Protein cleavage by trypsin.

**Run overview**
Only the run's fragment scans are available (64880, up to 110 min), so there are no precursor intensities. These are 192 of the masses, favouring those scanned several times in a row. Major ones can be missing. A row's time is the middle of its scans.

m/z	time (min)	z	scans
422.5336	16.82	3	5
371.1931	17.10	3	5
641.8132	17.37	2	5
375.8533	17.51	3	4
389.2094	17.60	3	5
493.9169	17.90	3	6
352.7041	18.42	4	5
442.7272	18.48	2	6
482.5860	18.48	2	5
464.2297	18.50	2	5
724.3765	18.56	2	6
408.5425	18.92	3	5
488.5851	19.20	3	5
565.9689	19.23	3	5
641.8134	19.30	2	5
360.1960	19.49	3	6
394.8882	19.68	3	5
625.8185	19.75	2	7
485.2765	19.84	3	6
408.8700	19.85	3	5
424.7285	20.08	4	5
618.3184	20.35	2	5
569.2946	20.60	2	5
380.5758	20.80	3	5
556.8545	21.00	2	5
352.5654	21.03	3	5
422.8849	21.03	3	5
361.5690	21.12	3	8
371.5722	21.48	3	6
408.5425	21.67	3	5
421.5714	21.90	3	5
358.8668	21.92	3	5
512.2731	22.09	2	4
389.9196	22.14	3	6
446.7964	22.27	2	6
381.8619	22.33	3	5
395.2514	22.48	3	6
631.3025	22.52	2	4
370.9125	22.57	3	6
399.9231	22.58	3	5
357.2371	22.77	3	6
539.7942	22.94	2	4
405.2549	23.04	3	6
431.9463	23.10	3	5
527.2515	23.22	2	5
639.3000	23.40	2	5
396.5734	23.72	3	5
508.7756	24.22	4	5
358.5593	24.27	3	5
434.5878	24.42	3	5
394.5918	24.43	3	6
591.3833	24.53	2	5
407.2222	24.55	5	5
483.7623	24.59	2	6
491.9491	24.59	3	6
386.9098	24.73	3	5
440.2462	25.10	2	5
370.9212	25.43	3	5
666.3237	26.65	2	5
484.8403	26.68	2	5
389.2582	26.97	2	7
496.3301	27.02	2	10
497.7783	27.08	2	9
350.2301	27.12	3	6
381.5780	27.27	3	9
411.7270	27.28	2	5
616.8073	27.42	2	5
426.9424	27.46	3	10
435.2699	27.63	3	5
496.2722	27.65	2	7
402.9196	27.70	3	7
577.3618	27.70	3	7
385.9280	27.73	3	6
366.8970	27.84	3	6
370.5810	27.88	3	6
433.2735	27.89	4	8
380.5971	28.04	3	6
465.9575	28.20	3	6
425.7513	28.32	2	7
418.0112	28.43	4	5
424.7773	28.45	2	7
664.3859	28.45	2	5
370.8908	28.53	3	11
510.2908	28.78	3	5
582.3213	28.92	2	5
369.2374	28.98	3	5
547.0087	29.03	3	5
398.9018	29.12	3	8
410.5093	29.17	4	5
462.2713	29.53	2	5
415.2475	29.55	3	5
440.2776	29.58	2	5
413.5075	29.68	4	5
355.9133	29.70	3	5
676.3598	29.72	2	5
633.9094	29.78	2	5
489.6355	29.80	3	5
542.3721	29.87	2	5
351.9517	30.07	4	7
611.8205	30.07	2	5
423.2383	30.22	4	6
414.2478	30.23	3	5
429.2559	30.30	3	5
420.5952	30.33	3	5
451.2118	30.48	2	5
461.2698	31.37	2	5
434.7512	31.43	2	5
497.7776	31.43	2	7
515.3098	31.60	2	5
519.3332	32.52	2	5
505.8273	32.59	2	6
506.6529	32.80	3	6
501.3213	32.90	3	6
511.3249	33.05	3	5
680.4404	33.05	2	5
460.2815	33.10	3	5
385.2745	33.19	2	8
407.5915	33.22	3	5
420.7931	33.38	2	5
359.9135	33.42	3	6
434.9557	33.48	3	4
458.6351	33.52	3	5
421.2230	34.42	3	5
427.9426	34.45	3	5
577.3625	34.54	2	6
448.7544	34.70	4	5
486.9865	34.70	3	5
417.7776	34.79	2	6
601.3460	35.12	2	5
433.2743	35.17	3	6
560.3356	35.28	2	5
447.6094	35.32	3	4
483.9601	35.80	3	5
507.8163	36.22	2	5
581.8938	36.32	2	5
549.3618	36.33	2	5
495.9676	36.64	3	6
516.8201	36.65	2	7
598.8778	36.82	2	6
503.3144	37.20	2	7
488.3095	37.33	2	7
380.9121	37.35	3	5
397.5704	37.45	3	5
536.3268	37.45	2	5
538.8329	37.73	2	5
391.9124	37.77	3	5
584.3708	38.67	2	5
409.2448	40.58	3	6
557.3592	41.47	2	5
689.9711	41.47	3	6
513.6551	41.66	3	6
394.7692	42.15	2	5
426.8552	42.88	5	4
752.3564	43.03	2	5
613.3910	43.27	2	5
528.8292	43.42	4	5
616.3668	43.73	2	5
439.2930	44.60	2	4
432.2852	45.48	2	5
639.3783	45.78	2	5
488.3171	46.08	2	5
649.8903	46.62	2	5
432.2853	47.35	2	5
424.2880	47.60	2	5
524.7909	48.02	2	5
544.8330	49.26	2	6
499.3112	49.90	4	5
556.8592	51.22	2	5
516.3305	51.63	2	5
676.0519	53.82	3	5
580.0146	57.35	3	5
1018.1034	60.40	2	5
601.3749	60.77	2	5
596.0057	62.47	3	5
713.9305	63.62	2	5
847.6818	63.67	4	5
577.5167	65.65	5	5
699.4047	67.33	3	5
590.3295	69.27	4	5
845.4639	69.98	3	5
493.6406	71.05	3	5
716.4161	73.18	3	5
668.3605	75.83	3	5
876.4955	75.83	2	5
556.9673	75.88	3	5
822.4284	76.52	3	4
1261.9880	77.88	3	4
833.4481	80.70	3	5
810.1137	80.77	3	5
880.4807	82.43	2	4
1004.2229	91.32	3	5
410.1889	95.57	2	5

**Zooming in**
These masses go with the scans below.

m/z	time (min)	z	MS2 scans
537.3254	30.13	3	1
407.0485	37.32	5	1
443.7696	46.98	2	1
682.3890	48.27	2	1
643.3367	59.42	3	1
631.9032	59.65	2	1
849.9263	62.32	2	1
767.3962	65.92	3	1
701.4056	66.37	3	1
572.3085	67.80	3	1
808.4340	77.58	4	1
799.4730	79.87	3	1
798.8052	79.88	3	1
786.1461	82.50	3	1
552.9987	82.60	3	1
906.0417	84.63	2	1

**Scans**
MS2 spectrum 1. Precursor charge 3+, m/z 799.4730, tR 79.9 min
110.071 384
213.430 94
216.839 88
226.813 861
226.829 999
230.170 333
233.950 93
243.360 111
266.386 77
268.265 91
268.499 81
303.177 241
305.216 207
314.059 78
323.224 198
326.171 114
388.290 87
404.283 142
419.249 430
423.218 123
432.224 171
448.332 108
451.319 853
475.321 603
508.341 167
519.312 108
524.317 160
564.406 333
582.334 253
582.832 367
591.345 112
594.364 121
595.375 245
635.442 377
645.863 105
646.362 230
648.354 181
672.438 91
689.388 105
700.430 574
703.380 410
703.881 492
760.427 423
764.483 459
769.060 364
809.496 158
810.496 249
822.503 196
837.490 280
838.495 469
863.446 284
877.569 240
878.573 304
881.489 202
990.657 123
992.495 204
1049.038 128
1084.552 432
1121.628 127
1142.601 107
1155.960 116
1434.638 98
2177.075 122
Match: [+304.2071]-GLPQHPIDQNLIEALK[+304.2071] picked at isotope +2
Match confidence: highly likely, 95%
Competing matches: none
Ion assignments:
y1+: 451.319
b2+: 475.321
b4+: 700.430
b5+ iso1: 838.495
y4+: 764.483
b5++: 419.249
imm(H): 110.071
y3+: 635.442
y2+: 564.406
y5+ iso1: 878.573
b5+: 837.490
a5+ iso1: 810.496
y5+: 877.569
b9++ iso1: 646.362
tag ion: 305.216
b7++: 524.317
a5+: 809.496
y6+: 990.657
internal-PID: 326.171
b9++: 645.863
a4+: 672.438

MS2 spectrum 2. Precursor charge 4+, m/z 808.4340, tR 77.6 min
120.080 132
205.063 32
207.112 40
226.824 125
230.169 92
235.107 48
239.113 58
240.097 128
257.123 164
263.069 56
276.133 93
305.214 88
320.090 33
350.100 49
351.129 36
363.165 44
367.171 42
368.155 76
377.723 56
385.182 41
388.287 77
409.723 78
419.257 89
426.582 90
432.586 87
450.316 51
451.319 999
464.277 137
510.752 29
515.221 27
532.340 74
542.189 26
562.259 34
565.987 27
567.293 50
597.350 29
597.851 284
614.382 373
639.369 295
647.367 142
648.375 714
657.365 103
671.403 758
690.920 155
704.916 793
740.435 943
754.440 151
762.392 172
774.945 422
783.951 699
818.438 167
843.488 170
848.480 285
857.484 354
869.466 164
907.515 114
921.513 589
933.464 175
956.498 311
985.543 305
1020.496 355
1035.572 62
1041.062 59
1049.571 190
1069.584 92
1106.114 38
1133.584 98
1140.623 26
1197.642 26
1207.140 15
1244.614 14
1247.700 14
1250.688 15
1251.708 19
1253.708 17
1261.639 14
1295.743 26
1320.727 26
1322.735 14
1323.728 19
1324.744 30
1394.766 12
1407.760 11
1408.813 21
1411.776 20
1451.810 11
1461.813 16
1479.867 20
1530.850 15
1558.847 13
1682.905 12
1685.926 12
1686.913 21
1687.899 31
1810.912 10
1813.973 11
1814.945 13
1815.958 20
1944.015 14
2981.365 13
Match: [+304.2071]-NLDDK[+304.2071]TIASFQQQLSDM[+15.9949]GYK[+304.2071]
Match confidence: almost certain, 99%
Competing matches: none
Ion assignments:
y1+: 451.319
b8++: 740.435
b7++: 704.916
y3+: 671.403
b6++: 648.375
b9++: 783.951
b11++: 921.513
b9-H2O++: 774.945
y2+: 614.382
y6+: 1020.496
b10++: 857.484
y6-CH4SO+: 956.498
b12++: 985.543
b6-H2O++: 639.369
b10-H2O++: 848.480
b5++: 597.851
b13++: 1049.571
y5+: 933.464
b4+: 762.392
y4+: 818.438
internal-QQ: 257.123
y5-CH4SO+: 869.466
y4-CH4SO+: 754.440
b3+: 647.367
imm(F): 120.080
y7+: 1133.584
internal-FQ: 276.133
y7-CH4SO+: 1069.584
b1+: 419.257
tag ion: 305.214
y4++: 409.723
b2+: 532.340
b13-NH3++: 1041.062
internal-DM[+15.9949]: 263.069
y4-CH4SO++: 377.723
y7++: 567.293
internal-SDM[+15.9949]: 350.100
internal-SF: 235.107
internal-SFQ: 363.165
internal-QQQ: 385.182
internal-SF-CO: 207.112
b14++: 1106.114
internal-DM[+15.9949]G: 320.090
internal-M[+15.9949]G: 205.063
y2-NH3+: 597.350
y6++: 510.752
y8-CH4SO+: 1197.642
b6+: 1295.743
b15-H2O++: 1140.623
b7+: 1408.813
b8+: 1479.867
b16++: 1207.140
y8-NH3+: 1244.614
y8+: 1261.639

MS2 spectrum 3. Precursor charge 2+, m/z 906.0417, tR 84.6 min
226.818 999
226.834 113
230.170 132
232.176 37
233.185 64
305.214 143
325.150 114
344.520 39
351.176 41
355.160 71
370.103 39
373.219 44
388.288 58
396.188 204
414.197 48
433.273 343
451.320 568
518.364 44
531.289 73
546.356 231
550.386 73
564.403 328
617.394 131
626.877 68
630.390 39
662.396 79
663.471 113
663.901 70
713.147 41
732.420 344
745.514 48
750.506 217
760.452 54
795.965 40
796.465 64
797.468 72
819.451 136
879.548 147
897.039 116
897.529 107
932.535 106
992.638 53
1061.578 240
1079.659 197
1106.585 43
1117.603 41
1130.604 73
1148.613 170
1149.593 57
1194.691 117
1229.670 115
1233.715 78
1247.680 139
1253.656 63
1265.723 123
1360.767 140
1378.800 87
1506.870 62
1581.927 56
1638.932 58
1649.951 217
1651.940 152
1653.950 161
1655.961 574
Match: [+304.2071]-QLADSLESVLK[+304.2071]
Match confidence: almost certain, 99%
Competing matches: none
Ion assignments:
y1+: 451.320
b4+: 732.420
b1+: 433.273
y2+: 564.403
b7+: 1061.578
b2+: 546.356
y4+: 750.506
y7+: 1079.659
b8+: 1148.613
y5+: 879.548
tag ion: 305.214
b10+: 1360.767
b9+: 1247.680
b5+: 819.451
b3+: 617.394
y9+: 1265.723
y8+: 1194.691
precursor-H2O++: 897.039
b9-H2O+: 1229.670
y3+: 663.471
precursor-NH3++: 897.529
b6+: 932.535
y10+: 1378.800
b8-H2O+: 1130.604
y6+: 992.638
a2+: 518.364

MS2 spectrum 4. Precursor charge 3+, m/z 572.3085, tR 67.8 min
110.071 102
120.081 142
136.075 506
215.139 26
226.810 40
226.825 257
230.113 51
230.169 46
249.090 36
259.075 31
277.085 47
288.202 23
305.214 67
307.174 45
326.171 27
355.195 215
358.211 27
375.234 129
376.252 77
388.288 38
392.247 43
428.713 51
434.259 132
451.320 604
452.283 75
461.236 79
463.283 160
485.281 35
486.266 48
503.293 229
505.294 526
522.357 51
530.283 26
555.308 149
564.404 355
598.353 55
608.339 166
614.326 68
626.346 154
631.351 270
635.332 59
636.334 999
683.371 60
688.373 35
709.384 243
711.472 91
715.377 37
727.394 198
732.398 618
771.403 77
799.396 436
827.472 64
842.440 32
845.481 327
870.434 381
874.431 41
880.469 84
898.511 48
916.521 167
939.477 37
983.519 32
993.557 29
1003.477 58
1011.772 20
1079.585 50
Match: [+304.2071]-EAMYALTQQSLR
Match confidence: almost certain, 99%
Competing matches: none
Ion assignments:
b3+: 636.334
y6+: 732.398
b2+: 505.294
imm(Y): 136.075
b4+: 799.396
b5+: 870.434
y7+: 845.481
y5+: 631.351
y4+: 503.293
y8+: 916.521
a3+: 608.339
b1+: 434.259
y3+: 375.234
a4+: 771.403
y5-NH3+: 614.326
tag ion: 305.214
y7-H2O+: 827.472
internal-TQ: 230.113
y9+: 1079.585
y8-H2O+: 898.511
y4-NH3+: 486.266
y5-H2O++: 307.174
y6-NH3+: 715.377
y4-H2O+: 485.281
a5+: 842.440
b6+: 983.519
y3-NH3+: 358.211
internal-LT: 215.139
y2+: 288.202

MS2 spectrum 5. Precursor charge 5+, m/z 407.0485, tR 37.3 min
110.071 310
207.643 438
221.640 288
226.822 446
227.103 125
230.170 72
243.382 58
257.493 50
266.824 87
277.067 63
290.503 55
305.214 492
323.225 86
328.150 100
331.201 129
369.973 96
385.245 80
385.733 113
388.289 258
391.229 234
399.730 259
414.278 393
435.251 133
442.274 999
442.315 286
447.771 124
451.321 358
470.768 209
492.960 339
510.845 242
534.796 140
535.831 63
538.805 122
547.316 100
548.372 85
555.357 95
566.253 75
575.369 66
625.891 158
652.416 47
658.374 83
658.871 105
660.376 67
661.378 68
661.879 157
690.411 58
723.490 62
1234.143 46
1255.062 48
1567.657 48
Match: [+304.2071]-HLPETEHK[+304.2071]K[+304.2071]
Match confidence: almost certain, 99%
Competing matches: none
Ion assignments:
b1+: 442.274
tag ion: 305.214
a1+: 414.278
y1+: 451.321
y7+++: 492.960
imm(H): 110.071
b1++: 221.640
y2++: 442.315
y3++: 510.845
b4++: 391.229
y5++: 625.891
internal-PE: 227.103
internal-PET: 328.150
b2+: 555.357
y4++: 575.369
y6++: 690.411
b3+: 652.416

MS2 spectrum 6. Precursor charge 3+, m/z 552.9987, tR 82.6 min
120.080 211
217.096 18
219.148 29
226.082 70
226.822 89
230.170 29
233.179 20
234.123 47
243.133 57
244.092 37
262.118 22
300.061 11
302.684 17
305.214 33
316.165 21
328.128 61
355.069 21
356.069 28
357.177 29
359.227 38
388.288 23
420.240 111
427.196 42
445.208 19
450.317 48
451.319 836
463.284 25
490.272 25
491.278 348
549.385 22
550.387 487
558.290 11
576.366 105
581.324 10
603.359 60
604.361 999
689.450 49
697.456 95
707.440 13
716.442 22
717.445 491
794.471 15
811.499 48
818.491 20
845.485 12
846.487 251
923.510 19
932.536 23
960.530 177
Match: [+304.2071]-DALLENFVK[+304.2071]
Match confidence: almost certain, 99%
Competing matches: none
Ion assignments:
b3+: 604.361
y1+: 451.319
b4+: 717.445
y2+: 550.387
b2+: 491.278
b5+: 846.487
imm(F): 120.080
b6+: 960.530
b1+: 420.240
a3+: 576.366
y3+: 697.456
internal-EN-H2O: 226.082
internal-LE: 243.133
a4+: 689.450
y4+: 811.499
internal-NF-CO: 234.123
internal-EN: 244.092
tag ion: 305.214
internal-LEN: 357.177
a2+: 463.284
a6+: 932.536
internal-NF: 262.118
a5+: 818.491
y5-NH3+: 923.510
y4-NH3+: 794.471

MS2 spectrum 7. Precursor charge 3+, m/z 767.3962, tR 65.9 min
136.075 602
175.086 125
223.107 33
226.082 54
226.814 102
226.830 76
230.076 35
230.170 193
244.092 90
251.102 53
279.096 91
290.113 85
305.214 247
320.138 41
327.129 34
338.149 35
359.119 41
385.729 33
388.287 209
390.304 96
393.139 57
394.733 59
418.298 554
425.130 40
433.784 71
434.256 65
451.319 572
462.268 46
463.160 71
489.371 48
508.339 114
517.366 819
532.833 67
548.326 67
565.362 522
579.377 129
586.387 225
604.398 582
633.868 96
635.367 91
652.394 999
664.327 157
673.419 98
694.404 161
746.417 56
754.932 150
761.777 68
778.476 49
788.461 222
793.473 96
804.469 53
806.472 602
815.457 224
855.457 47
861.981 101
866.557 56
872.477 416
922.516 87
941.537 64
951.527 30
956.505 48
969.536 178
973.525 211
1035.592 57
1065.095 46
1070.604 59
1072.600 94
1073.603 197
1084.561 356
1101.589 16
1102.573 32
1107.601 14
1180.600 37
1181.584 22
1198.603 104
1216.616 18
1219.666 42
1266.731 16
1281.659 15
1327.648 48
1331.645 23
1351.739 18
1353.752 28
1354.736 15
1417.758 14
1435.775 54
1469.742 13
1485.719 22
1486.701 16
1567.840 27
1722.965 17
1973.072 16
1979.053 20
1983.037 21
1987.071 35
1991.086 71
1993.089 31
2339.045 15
Match: no confident match

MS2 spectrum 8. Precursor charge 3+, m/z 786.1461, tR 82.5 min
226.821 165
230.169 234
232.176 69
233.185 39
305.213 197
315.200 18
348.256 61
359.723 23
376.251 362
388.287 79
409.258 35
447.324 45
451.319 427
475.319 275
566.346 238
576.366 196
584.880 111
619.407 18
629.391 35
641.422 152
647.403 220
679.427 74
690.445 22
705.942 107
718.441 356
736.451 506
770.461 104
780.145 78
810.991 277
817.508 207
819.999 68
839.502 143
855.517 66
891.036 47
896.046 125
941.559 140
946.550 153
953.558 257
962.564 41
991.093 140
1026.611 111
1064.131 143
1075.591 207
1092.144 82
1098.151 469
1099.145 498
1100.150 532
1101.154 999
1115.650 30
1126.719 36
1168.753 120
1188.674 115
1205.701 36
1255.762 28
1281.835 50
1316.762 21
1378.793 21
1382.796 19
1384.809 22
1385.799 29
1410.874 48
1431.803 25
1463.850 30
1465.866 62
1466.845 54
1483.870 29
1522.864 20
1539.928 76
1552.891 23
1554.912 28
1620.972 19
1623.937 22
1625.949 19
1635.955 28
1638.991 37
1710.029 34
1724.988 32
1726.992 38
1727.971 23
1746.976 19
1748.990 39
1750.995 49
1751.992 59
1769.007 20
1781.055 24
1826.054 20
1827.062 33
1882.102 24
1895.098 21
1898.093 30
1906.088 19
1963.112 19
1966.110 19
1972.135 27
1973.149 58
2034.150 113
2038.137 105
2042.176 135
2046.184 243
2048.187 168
Match: not identified

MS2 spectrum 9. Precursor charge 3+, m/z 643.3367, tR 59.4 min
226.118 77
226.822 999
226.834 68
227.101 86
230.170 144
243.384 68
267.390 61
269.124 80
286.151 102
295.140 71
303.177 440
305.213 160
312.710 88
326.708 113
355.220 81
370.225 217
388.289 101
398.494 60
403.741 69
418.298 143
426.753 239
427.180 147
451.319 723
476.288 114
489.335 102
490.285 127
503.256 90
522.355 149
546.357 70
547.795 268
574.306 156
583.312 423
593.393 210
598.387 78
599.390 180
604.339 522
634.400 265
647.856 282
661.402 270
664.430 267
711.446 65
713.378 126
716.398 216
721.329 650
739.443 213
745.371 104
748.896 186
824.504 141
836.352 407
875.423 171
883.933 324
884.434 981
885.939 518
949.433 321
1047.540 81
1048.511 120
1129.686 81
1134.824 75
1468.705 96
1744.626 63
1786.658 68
Match: [+304.2071]-RTGNFVIDSMAEQR
Match confidence: almost certain, 99%
Competing matches: none
Ion assignments:
y6+: 721.329
b8++: 604.339
y2+: 303.177
y7+: 836.352
y8+: 949.433
b9++: 647.856
b4-NH3+: 716.398
b11++: 748.896
tag ion: 305.213
b6++: 490.285
b10++: 713.378
y9+: 1048.511
y2-NH3+: 286.151
y4+: 503.256

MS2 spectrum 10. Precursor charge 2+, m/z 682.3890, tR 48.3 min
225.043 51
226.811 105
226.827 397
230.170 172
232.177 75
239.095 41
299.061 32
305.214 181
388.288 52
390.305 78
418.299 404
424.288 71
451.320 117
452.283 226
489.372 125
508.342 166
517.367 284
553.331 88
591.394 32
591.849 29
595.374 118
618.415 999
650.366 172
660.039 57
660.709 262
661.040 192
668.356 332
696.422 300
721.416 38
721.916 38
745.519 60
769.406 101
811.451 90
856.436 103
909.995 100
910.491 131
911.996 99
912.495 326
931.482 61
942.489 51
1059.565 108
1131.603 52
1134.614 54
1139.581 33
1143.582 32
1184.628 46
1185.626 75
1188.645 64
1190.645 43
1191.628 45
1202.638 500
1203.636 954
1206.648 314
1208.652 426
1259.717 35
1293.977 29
Match: [+304.2071]-FTDTSGK[+304.2071]
Match confidence: almost certain, 99%
Competing matches: none
Ion assignments:
b3+: 668.356
y6+: 912.495
y4+: 696.422
b1+: 452.283
tag ion: 305.214
y2+: 508.342
y3+: 595.374
y1+: 451.320
b5+: 856.436
b4+: 769.406
y5+: 811.451
b2+: 553.331
a1+: 424.288

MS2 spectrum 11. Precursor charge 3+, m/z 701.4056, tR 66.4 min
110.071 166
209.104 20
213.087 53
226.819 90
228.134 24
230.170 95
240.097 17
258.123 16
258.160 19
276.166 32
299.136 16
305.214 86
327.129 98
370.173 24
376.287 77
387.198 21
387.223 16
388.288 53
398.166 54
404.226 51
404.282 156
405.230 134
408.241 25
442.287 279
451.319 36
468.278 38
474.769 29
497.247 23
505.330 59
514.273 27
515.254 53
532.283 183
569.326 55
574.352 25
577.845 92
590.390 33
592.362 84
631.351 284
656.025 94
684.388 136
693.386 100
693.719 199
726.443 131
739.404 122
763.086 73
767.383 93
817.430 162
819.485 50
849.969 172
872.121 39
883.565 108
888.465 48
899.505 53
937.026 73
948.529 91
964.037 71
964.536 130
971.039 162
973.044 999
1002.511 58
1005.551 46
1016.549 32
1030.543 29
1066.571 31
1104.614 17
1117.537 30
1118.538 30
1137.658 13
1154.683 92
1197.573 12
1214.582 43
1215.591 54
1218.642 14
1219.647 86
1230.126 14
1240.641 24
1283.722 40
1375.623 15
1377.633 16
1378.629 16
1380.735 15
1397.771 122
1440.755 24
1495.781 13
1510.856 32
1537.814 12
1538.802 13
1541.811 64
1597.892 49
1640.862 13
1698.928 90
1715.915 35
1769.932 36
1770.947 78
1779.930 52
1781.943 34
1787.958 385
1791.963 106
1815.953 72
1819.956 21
Match: [+304.2071]-VTSINEGVDYLK[+304.2071]R
Match confidence: almost certain, 99%
Competing matches: none
Ion assignments:
y4++: 442.287
y12++: 849.969
b1+: 404.282
y9+: 1397.771
y4+: 883.565
y7++: 577.845
y7+: 1154.683
b6+: 948.529
y12+: 1698.928
tag ion: 305.214
b9+: 1219.647
b3+: 592.362
a1+: 376.287
b2+: 505.330
y7-NH3++: 569.326
b5+: 819.485
y11+: 1597.892
b7+: 1005.551
y8+: 1283.722
y2-NH3+: 590.390
y10+: 1510.856
b3-H2O+: 574.352
b8+: 1104.614
y9-NH3+: 1380.735
y7-NH3+: 1137.658
b11+: 1495.781
Probable second peptide in the scan: [+304.2071]-YTITFSRDEDK[+304.2071]LHAPDNAWVQQTR (5+), giving y2+ 276.166, y3+ 404.226, y4+ 532.283, y5+ 631.351, y6+ 817.430, y7+ 888.465, y8+ 1002.511, y9+ 1117.537, y10+ 1214.582

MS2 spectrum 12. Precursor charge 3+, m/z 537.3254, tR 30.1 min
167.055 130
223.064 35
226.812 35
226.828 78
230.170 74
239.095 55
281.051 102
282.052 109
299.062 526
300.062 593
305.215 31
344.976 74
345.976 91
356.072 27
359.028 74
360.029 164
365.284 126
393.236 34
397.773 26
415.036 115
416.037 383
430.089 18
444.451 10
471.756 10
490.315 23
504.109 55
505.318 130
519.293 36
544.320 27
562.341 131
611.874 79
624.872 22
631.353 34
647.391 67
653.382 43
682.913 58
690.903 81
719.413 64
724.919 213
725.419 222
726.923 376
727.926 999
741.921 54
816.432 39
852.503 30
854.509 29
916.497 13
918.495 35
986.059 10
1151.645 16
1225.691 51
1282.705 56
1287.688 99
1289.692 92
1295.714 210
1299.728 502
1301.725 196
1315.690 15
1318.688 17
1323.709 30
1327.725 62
Match: [+304.2071]-GK[+304.2071]GQSGVAAAR
Match confidence: highly likely, 90%
Competing matches: none
Ion assignments:
b6++: 562.341
b7++: 611.874
b8++: 647.391
b9++: 682.913
y9+: 816.432
y7+: 631.353
tag ion: 305.215
y6+: 544.320
b2++: 397.773
b4++: 490.315
y10++: 624.872

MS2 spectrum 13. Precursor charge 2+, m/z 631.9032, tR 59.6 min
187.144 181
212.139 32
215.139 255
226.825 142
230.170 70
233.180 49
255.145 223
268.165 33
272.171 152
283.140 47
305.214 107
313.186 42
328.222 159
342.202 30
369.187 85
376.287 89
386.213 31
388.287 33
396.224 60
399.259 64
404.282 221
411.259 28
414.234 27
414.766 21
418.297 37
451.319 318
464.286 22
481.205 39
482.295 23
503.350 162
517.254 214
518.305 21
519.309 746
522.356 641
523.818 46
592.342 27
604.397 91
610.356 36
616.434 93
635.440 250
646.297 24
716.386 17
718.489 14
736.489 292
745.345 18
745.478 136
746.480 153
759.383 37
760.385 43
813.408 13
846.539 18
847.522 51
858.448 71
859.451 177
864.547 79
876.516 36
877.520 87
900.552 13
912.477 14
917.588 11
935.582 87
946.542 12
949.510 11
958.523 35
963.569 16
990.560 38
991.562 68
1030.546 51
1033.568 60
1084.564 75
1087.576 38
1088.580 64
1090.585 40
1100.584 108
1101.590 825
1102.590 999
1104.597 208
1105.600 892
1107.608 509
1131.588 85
Match: TLLAQTIAK[+304.2071]
Match confidence: almost certain, 99%
Competing matches: none
Ion assignments:
y2+: 522.356
y1+: 451.319
y4+: 736.489
b2+: 215.139
y3+: 635.440
a2+: 187.144
b3+: 328.222
tag ion: 305.214
y6+: 935.582
y5+: 864.547
b4+: 399.259
y5-NH3+: 847.522
internal-LAQ: 313.186
b6-H2O+: 610.356
internal-LAQT: 414.234
y5-H2O+: 846.539

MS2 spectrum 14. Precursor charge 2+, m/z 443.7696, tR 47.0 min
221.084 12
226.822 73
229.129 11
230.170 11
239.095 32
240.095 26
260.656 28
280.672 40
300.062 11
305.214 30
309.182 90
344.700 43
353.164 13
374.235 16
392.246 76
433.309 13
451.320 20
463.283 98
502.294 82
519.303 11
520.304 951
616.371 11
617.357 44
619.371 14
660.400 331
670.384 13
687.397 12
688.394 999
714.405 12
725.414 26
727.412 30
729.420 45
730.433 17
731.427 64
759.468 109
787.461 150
Match: none found

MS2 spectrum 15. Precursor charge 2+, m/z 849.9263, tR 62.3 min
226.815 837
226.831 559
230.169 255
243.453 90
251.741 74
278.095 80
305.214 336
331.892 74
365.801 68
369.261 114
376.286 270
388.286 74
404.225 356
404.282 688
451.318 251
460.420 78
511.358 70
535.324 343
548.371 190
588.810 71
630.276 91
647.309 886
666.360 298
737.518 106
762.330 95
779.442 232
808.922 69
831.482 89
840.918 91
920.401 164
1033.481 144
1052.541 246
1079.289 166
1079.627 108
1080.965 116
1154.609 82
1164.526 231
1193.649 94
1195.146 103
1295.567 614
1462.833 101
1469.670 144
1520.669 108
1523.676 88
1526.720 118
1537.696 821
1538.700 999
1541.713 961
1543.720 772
Match: [+304.2071]-VMMLTGDNEGTAR
Match confidence: almost certain, 99%
Competing matches: none
Ion assignments:
y6+: 647.309
b1+: 404.282
y12+: 1295.567
y4+: 404.225
b2+: 535.324
tag ion: 305.214
b3+: 666.360
a1+: 376.286
b7+: 1052.541
b4+: 779.442
y11+: 1164.526
y9+: 920.401
y10+: 1033.481
y7+: 762.330
y6-NH3+: 630.276
precursor-H2O++: 840.918

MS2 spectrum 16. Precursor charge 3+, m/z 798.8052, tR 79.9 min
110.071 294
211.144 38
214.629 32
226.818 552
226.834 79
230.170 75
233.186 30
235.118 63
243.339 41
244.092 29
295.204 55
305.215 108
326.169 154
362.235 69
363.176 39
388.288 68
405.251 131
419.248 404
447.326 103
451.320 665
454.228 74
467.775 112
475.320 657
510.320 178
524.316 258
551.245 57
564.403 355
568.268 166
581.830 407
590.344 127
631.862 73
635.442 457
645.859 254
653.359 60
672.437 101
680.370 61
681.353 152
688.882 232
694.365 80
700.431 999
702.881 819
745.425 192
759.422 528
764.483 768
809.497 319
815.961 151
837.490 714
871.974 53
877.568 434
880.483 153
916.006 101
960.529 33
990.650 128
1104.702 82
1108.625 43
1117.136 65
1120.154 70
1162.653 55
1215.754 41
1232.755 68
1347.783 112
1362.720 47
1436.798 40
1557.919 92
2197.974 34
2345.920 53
Match: [+304.2071]-GLPQHPIDQNLIEALK[+304.2071]
Match confidence: almost certain, 99%
Competing matches: none
Ion assignments:
b4+: 700.431
b10++: 702.881
y4+: 764.483
b5+: 837.490
y1+: 451.320
b2+: 475.320
b11++: 759.422
y3+: 635.442
y5+: 877.568
b8++: 581.830
b5++: 419.248
y2+: 564.403
a5+: 809.497
imm(H): 110.071
b7++: 524.316
b9++: 645.859
internal-PIDQN: 568.268
internal-PID: 326.169
b13++: 880.483
internal-PIDQNL: 681.353
b12++: 815.961
y6+: 990.650
y9+: 1347.783
b6++: 467.775
tag ion: 305.215
a2+: 447.326
a4+: 672.437
b14++: 916.006
y11+: 1557.919
y7+: 1104.702
b10-NH3++: 694.365
internal-PIDQ: 454.228
b1+: 362.235
y8+: 1232.755
internal-HP: 235.118
b8+: 1162.653
b13-NH3++: 871.974
internal-PQH: 363.176
internal-LP: 211.144
internal-DQ: 244.092

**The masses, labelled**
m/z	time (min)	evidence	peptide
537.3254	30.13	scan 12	[+304.2071]-GK[+304.2071]GQSGVAAAR
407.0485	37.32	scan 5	[+304.2071]-HLPETEHK[+304.2071]K[+304.2071]
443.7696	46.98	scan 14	not assigned
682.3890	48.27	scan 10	[+304.2071]-FTDTSGK[+304.2071]
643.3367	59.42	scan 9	[+304.2071]-RTGNFVIDSMAEQR
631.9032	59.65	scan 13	TLLAQTIAK[+304.2071]
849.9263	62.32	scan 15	[+304.2071]-VMMLTGDNEGTAR
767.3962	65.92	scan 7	not assigned
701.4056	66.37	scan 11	[+304.2071]-VTSINEGVDYLK[+304.2071]R
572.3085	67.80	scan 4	[+304.2071]-EAMYALTQQSLR
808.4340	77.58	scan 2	[+304.2071]-NLDDK[+304.2071]TIASFQQQLSDM[+15.9949]GYK[+304.2071]
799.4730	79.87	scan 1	[+304.2071]-GLPQHPIDQNLIEALK[+304.2071] picked at isotope +2
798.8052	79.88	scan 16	[+304.2071]-GLPQHPIDQNLIEALK[+304.2071]
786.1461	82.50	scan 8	not assigned
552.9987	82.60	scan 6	[+304.2071]-DALLENFVK[+304.2071]
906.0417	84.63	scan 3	[+304.2071]-QLADSLESVLK[+304.2071]